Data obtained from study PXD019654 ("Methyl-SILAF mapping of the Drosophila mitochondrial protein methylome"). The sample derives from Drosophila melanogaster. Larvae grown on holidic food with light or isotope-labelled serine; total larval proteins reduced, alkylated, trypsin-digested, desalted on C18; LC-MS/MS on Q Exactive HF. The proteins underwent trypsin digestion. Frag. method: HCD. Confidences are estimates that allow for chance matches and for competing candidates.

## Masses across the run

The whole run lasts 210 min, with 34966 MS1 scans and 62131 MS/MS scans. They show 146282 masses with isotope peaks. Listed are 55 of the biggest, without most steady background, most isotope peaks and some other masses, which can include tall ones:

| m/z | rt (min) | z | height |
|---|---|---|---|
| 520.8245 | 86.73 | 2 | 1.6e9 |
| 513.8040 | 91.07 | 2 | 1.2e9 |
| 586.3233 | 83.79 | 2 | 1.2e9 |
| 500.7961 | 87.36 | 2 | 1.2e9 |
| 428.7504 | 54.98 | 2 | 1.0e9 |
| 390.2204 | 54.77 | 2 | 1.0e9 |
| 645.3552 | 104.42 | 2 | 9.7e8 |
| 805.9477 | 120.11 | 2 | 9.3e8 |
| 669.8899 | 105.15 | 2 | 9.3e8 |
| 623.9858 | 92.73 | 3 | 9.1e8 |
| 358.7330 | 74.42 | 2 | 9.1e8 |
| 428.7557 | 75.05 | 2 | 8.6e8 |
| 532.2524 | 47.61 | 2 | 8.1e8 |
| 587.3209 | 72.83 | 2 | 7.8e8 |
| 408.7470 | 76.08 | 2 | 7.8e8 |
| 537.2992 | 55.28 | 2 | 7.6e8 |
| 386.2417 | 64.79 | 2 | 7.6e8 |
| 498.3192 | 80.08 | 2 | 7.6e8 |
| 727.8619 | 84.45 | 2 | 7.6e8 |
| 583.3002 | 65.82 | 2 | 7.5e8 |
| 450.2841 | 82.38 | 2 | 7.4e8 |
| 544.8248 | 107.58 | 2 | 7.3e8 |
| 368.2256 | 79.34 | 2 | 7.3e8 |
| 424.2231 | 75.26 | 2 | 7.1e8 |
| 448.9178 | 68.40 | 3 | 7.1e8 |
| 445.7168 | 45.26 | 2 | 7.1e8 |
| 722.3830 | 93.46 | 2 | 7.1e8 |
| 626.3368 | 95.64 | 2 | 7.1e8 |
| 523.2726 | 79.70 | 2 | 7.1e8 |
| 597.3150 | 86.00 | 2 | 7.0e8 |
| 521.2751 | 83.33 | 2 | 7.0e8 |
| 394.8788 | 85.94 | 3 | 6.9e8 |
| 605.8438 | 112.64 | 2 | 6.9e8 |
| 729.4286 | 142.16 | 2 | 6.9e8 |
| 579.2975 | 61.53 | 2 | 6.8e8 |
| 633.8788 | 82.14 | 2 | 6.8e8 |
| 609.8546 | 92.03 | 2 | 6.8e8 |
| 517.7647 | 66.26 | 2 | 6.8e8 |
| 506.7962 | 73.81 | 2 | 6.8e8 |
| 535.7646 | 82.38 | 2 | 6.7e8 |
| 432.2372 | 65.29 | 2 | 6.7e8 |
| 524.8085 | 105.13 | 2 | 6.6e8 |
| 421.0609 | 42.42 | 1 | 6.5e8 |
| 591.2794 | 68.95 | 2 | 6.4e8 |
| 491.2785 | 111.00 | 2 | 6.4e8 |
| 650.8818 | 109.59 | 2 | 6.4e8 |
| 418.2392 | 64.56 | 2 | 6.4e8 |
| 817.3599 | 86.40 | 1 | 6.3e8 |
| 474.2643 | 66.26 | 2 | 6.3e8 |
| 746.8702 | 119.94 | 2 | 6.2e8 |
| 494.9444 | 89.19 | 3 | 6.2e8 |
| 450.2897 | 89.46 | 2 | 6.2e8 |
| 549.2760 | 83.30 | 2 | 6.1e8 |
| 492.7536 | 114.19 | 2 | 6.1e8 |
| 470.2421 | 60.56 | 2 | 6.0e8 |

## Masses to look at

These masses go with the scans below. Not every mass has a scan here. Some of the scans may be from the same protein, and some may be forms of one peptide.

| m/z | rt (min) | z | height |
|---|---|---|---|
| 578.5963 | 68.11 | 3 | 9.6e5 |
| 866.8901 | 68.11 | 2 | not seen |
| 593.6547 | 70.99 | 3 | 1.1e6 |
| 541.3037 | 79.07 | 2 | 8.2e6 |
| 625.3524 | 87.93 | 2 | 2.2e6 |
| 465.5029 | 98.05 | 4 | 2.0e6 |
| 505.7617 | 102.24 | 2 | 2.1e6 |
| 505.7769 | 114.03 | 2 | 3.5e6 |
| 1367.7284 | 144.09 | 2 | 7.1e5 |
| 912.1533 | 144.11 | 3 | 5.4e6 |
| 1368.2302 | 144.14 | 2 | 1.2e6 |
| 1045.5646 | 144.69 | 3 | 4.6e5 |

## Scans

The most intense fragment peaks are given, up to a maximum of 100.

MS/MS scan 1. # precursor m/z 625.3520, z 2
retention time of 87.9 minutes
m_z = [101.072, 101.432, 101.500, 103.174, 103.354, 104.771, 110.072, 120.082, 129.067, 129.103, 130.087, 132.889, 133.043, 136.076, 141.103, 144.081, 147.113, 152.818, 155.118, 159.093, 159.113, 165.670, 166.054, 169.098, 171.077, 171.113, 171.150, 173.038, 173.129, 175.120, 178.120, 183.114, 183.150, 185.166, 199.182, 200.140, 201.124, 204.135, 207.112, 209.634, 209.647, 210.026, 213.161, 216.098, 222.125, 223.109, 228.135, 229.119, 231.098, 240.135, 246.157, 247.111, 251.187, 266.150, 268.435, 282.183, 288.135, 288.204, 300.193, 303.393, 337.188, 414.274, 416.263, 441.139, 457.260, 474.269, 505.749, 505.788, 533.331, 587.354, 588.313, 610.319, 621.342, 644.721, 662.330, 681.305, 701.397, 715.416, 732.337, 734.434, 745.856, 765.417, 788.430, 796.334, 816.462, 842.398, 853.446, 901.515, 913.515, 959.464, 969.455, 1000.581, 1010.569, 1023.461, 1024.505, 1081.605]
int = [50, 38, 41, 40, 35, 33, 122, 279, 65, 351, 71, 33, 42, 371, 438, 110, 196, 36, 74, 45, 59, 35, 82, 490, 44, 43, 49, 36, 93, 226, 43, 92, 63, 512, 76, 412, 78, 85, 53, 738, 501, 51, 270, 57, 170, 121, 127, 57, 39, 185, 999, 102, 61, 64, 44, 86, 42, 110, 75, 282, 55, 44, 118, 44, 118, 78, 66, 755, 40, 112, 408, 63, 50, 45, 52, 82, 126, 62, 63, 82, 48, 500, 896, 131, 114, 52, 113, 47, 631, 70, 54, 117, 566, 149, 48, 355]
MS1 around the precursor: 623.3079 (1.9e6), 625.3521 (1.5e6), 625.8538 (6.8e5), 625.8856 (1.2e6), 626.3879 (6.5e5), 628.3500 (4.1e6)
Fragment assignments: Imm-Q 101.072, a2 141.103, b2 169.098, y1 175.120, b3-H2O 222.125, b3 240.135, y2 246.157, internal-PAP 266.150, b4 337.188, y8++ 457.260, y4 474.269, y9++ 505.788, y5 587.354, y6 715.416, y7 816.462, y8 913.515, y9 1010.569, y10 1081.605
Best match: APAPPTQILDAR
Confidence in the match: 0.99
From: RT07901p (Dmel\CG13230, A1Z8F3)

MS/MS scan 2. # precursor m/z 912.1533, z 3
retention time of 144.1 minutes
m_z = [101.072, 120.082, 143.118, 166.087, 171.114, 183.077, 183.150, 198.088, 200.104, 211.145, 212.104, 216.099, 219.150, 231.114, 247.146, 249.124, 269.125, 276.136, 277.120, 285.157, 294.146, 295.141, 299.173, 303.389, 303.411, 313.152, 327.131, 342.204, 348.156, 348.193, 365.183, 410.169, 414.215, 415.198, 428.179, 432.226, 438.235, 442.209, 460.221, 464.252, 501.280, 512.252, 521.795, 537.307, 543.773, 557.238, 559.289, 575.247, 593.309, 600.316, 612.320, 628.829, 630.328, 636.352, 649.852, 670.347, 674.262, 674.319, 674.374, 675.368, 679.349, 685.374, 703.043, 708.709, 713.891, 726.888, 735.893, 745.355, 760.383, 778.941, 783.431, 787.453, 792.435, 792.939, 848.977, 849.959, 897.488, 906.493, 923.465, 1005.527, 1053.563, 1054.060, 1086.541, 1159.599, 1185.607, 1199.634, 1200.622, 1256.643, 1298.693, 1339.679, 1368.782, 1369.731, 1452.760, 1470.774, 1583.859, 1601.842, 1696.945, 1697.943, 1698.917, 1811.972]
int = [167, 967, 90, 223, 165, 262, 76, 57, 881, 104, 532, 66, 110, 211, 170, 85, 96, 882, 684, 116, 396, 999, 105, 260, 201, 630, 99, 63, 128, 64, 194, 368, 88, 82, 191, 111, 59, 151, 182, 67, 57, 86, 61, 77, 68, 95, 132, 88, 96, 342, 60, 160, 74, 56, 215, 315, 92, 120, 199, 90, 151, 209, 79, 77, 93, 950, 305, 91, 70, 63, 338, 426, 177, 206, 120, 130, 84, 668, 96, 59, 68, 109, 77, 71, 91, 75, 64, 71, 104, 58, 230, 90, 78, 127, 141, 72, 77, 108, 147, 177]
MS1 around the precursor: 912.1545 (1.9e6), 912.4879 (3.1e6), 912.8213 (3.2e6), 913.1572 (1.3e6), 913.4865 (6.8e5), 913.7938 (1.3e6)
Fragment assignments: Imm-Q 101.072, Imm-F 120.082, internal-VA-CO 143.118, y1 166.087, internal-VA 171.114, a2 183.150, internal-NT-H2O 198.088, internal-AQ 200.104, b2 211.145, internal-PN 212.104, internal-NT 216.099, internal-FV-CO 219.150, internal-TF-H2O 231.114, internal-FV 247.146, internal-TF 249.124, y2-H2O 276.136, y2-NH3 277.120, y2 294.146, internal-PNT-H2O 295.141, internal-VAQ 299.173, internal-PNT 313.152, internal-DPN 327.131, internal-LID 342.204, y3-NH3 348.156, internal-TFV 348.193, y3 365.183, internal-WEV 415.198, internal-DPNT 428.179, internal-PGPSV 438.235, internal-PNTF 460.221, y4 464.252, internal-PWEV 512.252, internal-PGPSVV 537.307, internal-PNTFV 559.289, b11++ 600.316, internal-PNTFVA 630.328, b12++ 649.852, b13++ 685.374, b14-H2O++ 726.888, b14++ 735.893, b15-H2O++ 783.431, b8 787.453, b15++ 792.435, b15++ iso1 792.939, b16++ 848.977, b17-H2O++ 897.488, b17++ 906.493, y8 923.465, b20-H2O++ 1053.563, b20-NH3++ 1054.060, b11 1199.634, b12 1298.693, b13 1369.731, b14-H2O 1452.760, b14 1470.774, b15 1583.859, b16 1696.945, b16 iso1 1697.943, b17 1811.972
Best match: IPGPSVVHPWEVATLIDPNTFVAQF
Confidence in the match: 0.99
From: RT07901p (Dmel\CG13230, A1Z8F3)

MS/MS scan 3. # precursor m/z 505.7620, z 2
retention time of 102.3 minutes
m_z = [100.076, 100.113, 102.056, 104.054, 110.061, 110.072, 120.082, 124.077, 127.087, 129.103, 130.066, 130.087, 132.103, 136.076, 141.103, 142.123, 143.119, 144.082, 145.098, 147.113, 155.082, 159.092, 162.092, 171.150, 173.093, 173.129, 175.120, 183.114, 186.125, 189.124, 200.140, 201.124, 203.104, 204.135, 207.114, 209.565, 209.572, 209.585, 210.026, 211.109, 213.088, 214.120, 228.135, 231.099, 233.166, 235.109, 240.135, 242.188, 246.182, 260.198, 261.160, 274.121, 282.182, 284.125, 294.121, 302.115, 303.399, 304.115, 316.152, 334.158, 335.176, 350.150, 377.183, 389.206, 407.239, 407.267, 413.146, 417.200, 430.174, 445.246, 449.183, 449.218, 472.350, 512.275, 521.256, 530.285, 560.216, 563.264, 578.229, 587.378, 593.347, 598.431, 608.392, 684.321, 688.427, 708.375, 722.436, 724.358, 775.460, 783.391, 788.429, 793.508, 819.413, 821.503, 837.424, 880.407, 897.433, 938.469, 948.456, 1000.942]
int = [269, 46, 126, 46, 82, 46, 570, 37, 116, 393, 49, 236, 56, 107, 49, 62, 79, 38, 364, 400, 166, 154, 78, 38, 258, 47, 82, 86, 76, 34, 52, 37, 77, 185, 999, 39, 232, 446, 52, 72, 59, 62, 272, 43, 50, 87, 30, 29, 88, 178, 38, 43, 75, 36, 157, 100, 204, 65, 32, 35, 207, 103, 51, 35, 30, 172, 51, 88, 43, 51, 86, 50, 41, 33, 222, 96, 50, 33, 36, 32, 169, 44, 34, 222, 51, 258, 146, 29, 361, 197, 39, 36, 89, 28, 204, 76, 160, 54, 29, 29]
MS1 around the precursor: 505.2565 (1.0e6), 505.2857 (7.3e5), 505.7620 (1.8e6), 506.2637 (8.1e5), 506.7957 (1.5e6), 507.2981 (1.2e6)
Fragment assignments: Imm-M 104.054, y1-H2O 129.103, y1-NH3 130.087, Imm-Y 136.076, y1 147.113, Imm-W 159.092, y2-H2O 186.125, a2 200.140, y2 204.135, b2-NH3 211.109, b2 228.135, y3 335.176, internal-NVY 377.183, y7++ 449.218, y4 521.256, internal-NVYW 563.264, y5 684.321, y6 783.391, y7-NH3 880.407, y7 897.433
Best match: INVYWMGK
Confidence in the match: 0.99
From: RH08992p (BcDNA:RH08992, Q8SXX0)
Probable co-eluting peptide: SFSTDLLVK, charge 2, m/z 505.28; its peaks: b2 235.109, y2 246.182, y4 472.350, y5 587.378, y6 688.427, y7 775.460

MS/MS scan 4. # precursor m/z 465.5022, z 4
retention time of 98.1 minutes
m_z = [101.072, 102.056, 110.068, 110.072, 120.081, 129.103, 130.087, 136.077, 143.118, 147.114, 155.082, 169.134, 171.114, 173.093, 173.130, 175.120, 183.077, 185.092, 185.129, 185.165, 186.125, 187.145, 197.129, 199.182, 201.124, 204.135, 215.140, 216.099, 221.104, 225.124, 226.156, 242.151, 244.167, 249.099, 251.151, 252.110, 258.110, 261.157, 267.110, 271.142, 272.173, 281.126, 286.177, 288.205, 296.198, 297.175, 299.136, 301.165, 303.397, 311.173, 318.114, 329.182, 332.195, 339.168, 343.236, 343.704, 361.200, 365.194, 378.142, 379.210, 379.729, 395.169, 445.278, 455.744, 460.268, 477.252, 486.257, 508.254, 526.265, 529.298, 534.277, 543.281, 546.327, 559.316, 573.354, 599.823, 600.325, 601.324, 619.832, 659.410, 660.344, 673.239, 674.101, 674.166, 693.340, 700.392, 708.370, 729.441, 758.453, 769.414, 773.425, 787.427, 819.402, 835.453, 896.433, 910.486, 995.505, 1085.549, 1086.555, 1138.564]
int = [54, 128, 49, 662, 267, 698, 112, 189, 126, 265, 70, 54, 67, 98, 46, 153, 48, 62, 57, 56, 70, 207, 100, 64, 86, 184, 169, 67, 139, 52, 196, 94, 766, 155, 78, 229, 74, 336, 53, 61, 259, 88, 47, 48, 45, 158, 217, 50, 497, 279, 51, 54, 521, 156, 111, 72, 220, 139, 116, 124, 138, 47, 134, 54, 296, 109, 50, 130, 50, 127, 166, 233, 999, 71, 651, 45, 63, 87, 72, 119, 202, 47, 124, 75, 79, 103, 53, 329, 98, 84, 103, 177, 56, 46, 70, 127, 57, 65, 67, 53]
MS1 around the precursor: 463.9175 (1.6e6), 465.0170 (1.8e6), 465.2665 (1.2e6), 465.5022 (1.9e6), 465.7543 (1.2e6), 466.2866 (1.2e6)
Fragment assignments: Imm-Q 101.072, Imm-E 102.056, Imm-H 110.072, y1-H2O 129.103, y1-NH3 130.087, y1 147.114, b2-NH3 225.124, y2-H2O 226.156, b2 242.151, y2 244.167, b5++ 311.173, internal-MGE 318.114, internal-LSQ 329.182, y3 343.236, b3-H2O 361.200, b3 379.210, internal-QHE 395.169, y8++ 455.744, b4 508.254, y5 529.298, y11++ 619.832, y6 660.344, b6 708.370, y7 773.425, b7-NH3 819.402, y8 910.486
Best match: LQHELSQLHLMGEVPK
Confidence in the match: 0.99
From: RH08992p (BcDNA:RH08992, Q8SXX0)
Probable co-eluting peptide: NHIVHVSPSNLITIAGGK, charge 4, m/z 465.02; its peaks: y2 204.135, b2 252.110, y3 261.157, y4 332.195, b3 365.194, y5 445.278, y6 546.327, b5 601.324, y7 659.410, b6 700.392, b7 787.427, b10 1085.549

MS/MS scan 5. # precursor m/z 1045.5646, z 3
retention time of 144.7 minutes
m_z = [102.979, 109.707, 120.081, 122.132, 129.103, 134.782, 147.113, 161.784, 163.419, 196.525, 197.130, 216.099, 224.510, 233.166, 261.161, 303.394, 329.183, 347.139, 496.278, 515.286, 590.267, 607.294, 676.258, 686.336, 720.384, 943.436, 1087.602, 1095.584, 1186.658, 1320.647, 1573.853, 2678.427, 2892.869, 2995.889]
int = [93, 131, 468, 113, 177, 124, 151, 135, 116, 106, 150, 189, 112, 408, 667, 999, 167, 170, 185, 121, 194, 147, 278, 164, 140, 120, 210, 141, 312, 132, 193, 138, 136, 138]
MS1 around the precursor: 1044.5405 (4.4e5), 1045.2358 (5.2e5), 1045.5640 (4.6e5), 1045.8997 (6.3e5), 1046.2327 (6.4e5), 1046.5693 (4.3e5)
Fragment assignments: Imm-F 120.081, y1-H2O 129.103, y1 147.113, a2 233.166, b2 261.161, internal-TNI 329.183, internal-MTN 347.139, y4 496.278, b5-NH3 590.267, b5 607.294, b6 720.384, y10 1087.602, y11 1186.658
Best match: LFMTNITDILATGAVADSIVGHGVQISYVK via the M+1 peak
Confidence in the match: 0.60
From: RH08992p (BcDNA:RH08992, Q8SXX0), if the peptide is right

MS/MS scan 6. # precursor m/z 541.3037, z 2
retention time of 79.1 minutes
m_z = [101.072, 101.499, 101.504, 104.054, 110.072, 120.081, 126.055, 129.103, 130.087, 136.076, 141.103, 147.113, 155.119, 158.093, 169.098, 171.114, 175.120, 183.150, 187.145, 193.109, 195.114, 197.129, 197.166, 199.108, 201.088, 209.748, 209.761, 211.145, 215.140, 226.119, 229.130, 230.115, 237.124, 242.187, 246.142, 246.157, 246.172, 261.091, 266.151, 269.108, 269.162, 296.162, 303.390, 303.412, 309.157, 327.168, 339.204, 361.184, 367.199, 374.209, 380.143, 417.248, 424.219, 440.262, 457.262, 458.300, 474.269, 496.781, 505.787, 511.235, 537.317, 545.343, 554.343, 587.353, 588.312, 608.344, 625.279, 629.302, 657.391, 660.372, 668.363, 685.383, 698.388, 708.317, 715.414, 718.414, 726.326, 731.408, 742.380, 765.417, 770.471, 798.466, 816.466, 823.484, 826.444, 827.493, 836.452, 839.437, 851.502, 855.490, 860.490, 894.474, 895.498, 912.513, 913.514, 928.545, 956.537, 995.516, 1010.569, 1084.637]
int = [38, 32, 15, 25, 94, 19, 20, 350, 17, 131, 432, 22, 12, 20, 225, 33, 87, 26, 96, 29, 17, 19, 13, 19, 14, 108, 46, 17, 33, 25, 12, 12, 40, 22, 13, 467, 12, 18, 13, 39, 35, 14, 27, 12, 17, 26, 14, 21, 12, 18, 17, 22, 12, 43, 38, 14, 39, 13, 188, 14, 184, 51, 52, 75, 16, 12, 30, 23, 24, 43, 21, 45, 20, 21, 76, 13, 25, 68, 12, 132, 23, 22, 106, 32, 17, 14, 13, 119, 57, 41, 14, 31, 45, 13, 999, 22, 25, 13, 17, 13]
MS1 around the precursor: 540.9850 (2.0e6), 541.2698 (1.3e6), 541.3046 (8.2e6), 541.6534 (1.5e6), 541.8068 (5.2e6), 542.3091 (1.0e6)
Against scan 1, the neutral mass is about 168.10 Da lighter. Recurring here: that scan's y4, y5, y6, y7, y8, y8++, y9 and y9++.
Fragment assignments: Imm-Q 101.072, a2 141.103, y1-NH3 158.093, b2 169.098, internal-PT-CO 171.114, y1 175.120, internal-PP 195.114, internal-PT 199.108, y2-NH3 229.130, internal-TQ 230.115, y2 246.157, b3 266.151, internal-PPT 296.162, internal-PTQ-H2O 309.157, internal-PTQ 327.168, a4 339.204, y3 361.184, b4 367.199, internal-PPTQ 424.219, y8++ 457.262, y4 474.269, y9-H2O++ 496.781, y9++ 505.787, y5 587.353, b6 608.344, internal-PTQILD 668.363, y6-NH3 698.388, y6 715.414, y7 816.466, b8 836.452, y8-H2O 895.498, y8 913.514, y9 1010.569
Best match: APPTQILDAR
Confidence in the match: 0.99
From: RT07901p (Dmel\CG13230, A1Z8F3)

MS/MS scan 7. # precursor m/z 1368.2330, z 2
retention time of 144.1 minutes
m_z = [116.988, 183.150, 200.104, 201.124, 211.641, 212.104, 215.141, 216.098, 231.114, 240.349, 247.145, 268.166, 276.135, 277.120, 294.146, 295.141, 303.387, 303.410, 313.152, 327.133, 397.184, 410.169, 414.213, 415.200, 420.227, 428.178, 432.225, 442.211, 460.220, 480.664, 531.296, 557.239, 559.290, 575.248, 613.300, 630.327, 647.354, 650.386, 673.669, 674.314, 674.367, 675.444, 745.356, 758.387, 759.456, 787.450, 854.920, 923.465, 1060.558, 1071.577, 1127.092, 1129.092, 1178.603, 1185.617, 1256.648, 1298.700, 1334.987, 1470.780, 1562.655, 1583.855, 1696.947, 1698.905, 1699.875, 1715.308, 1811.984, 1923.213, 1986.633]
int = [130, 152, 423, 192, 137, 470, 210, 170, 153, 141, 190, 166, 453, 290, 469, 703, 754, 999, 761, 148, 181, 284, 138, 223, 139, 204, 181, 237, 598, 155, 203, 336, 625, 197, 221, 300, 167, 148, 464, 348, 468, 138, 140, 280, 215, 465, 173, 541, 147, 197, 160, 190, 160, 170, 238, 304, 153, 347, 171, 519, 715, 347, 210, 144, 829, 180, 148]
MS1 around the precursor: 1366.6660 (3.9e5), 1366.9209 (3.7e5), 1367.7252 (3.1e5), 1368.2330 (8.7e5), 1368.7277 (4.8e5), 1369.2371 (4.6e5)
Fragment assignments: a2 183.150, b3 268.166, y2-H2O 276.135, y2-NH3 277.120, y2 294.146, internal-PNT-H2O 295.141, internal-PNT 313.152, internal-DPN 327.133, internal-WEV 415.200, internal-DPNT 428.178, internal-PNTF 460.220, internal-PNTFV 559.290, internal-PNTFVA 630.327, b7 650.386, a8 759.456, b8 787.450, y8 923.465, b21-H2O++ 1127.092, b12 1298.700, b14 1470.780, b15 1583.855, b16 1696.947, b17 1811.984
Best match: IPGPSVVHPWEVATLIDPNTFVAQF via the M+1 peak
Confidence in the match: 0.90
From: RT07901p (Dmel\CG13230, A1Z8F3)

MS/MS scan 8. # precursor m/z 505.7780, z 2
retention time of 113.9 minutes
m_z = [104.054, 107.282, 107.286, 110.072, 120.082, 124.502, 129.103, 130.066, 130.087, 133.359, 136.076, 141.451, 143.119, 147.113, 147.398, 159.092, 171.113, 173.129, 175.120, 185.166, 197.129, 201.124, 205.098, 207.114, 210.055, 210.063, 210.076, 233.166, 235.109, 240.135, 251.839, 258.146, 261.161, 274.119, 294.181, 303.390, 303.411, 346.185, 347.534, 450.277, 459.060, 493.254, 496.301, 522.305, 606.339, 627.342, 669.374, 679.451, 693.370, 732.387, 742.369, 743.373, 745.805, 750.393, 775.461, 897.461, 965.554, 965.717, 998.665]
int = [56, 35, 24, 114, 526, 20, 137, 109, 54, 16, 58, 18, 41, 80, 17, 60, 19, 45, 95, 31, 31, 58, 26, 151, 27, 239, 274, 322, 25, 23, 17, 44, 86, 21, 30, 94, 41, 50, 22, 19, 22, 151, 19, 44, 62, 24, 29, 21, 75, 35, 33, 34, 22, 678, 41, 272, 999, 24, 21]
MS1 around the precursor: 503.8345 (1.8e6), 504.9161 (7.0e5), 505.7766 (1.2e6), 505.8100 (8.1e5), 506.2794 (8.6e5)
Fragment assignments: Imm-F 120.082, internal-SL-CO 173.129, y1 175.120, internal-SL 201.124, internal-FG 205.098, a2 233.166, internal-GSL-H2O 240.135, internal-GSL 258.146, b2 261.161, y3 346.185, y4 493.254, y5 606.339, y6 693.370, y7-H2O 732.387, y7 750.393, y8 897.461
Best match: IFGSLFGNR
Confidence in the match: 0.99
From: RH08992p (BcDNA:RH08992, Q8SXX0)

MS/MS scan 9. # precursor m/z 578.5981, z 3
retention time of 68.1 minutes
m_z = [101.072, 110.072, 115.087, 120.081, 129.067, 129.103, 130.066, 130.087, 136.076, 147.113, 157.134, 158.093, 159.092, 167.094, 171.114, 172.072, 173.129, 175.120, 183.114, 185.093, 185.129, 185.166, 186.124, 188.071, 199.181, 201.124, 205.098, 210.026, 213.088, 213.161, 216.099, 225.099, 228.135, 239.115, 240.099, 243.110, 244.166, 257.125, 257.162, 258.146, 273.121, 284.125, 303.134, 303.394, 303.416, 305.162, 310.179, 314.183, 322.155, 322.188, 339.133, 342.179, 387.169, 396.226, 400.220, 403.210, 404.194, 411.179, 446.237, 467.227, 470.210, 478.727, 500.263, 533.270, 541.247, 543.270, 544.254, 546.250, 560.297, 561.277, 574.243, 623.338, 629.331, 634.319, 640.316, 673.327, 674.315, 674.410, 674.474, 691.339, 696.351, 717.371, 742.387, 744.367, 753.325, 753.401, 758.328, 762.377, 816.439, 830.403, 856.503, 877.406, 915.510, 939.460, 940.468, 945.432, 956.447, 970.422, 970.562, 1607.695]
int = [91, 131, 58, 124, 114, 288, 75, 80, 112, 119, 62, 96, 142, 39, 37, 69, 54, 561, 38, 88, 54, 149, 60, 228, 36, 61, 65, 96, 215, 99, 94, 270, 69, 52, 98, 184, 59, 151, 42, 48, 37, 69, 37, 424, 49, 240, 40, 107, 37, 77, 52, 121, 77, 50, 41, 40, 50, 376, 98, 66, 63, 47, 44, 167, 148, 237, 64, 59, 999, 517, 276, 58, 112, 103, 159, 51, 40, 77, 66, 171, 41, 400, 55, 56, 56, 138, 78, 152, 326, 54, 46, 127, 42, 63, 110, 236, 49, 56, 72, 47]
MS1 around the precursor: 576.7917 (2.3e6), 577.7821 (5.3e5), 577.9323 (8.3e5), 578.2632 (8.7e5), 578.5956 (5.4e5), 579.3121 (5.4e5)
Fragment assignments: Imm-Q 101.072, Imm-H 110.072, y1-H2O 129.103, y1-NH3 130.087, Imm-Y 136.076, y1 147.113, Imm-W 159.092, b2 225.099, y2-H2O 257.162, y2-NH3 258.146, internal-PDA 284.125, internal-GTSG 303.134, b3 411.179, y4 446.237, y10-H2O++ 478.727, y5 533.270, a4 546.250, b4 574.243, y6 634.319, y7-H2O 673.327, y7-NH3 674.315, y7 691.339, y8-H2O 744.367, b6 758.328, y8 762.377, y9 877.406, y10-H2O 956.447
Best match: SHWYPSPDAGTSGNQK via the M+2 peak
Confidence in the match: 0.99
From: RH08992p (BcDNA:RH08992, Q8SXX0)

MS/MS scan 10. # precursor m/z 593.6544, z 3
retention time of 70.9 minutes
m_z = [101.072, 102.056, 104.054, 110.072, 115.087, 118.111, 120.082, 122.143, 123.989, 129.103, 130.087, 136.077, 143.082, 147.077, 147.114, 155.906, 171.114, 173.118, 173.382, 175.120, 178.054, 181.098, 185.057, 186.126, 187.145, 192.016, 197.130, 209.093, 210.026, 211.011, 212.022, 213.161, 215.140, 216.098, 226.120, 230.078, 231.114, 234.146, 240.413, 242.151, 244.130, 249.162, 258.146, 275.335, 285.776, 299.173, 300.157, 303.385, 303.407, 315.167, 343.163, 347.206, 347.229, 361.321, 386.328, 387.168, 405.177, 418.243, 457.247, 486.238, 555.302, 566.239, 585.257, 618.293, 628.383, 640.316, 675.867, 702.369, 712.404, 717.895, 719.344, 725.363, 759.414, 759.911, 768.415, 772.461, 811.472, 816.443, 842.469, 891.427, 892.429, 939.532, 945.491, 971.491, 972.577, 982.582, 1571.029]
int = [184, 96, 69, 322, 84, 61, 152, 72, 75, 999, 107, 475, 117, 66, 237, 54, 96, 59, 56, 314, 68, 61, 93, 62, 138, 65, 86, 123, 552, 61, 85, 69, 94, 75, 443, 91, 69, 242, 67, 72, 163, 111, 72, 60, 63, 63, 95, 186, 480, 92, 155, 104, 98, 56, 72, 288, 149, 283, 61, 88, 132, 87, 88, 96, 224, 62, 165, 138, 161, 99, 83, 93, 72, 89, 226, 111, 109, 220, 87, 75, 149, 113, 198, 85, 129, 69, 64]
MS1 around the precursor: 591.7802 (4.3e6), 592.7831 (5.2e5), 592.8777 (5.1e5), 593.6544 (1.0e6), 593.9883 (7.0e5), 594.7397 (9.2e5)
Fragment assignments: Imm-Q 101.072, Imm-E 102.056, Imm-H 110.072, y1-H2O 129.103, y1-NH3 130.087, y1 147.114, y4-NH3++ 215.140, b2-H2O 226.120, y2 234.146, b2 244.130, y3 347.229, y6 712.404, y13++ 717.895, y14-H2O++ 759.414, y14-NH3++ 759.911, y14++ 768.415, y7 811.472, y8 939.532
Best match: DKTSTGLHQVHEVLSK
Confidence in the match: 0.99
From: RH08992p (BcDNA:RH08992, Q8SXX0)

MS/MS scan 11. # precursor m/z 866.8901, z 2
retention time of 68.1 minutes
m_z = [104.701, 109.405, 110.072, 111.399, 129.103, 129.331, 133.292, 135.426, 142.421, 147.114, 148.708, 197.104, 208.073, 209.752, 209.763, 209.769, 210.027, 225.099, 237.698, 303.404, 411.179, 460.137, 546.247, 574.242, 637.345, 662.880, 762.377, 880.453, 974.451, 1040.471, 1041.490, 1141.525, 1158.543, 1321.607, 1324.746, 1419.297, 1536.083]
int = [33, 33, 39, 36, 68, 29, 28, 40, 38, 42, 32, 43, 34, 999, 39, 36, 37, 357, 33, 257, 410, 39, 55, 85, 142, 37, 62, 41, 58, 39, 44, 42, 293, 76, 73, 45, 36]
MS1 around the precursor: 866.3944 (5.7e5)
Fragment assignments: Imm-H 110.072, y1-H2O 129.103, y1 147.114, a2 197.104, b2 225.099, b3 411.179, a4 546.247, b4 574.242, y8 762.377, y10 974.451, y12-NH3 1141.525, y12 1158.543, y13 1321.607
Best match: SHWYPSPDAGTSGNQK via the M+1 peak
Confidence in the match: 0.90
From: RH08992p (BcDNA:RH08992, Q8SXX0)

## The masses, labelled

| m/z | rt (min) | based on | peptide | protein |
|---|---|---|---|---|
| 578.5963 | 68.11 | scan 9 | SHWYPSPDAGTSGNQK via the M+2 peak | RH08992p (Q8SXX0) |
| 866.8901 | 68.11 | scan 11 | SHWYPSPDAGTSGNQK via the M+1 peak | RH08992p (Q8SXX0) |
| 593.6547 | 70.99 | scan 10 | DKTSTGLHQVHEVLSK | RH08992p (Q8SXX0) |
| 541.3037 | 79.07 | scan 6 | APPTQILDAR | RT07901p (A1Z8F3) |
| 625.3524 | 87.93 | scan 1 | APAPPTQILDAR | RT07901p (A1Z8F3) |
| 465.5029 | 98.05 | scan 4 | LQHELSQLHLMGEVPK | RH08992p (Q8SXX0) |
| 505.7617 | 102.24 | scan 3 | INVYWMGK | RH08992p (Q8SXX0) |
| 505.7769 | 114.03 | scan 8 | IFGSLFGNR | RH08992p (Q8SXX0) |
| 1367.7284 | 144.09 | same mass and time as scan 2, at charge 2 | IPGPSVVHPWEVATLIDPNTFVAQF | RT07901p (A1Z8F3) |
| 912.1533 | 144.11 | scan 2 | IPGPSVVHPWEVATLIDPNTFVAQF | RT07901p (A1Z8F3) |
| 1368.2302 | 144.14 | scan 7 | IPGPSVVHPWEVATLIDPNTFVAQF via the M+1 peak | RT07901p (A1Z8F3) |
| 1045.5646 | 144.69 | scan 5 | LFMTNITDILATGAVADSIVGHGVQISYVK via the M+1 peak (uncertain) | RH08992p (Q8SXX0), if the peptide is right |

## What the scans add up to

- Scans 1, 2, 6 and 7: 3 peptides of RT07901p (Dmel\CG13230, A1Z8F3). These scans cover residues 24-35 and 48-72 of its 72 residues.
- Scans 3, 4, 8, 9, 10 and 11: 5 peptides of RH08992p (BcDNA:RH08992, Q8SXX0). These scans cover residues 44-52, 58-73, 139-146, 165-180 and 186-201 of its 271 residues. Scan 5 may belong here too.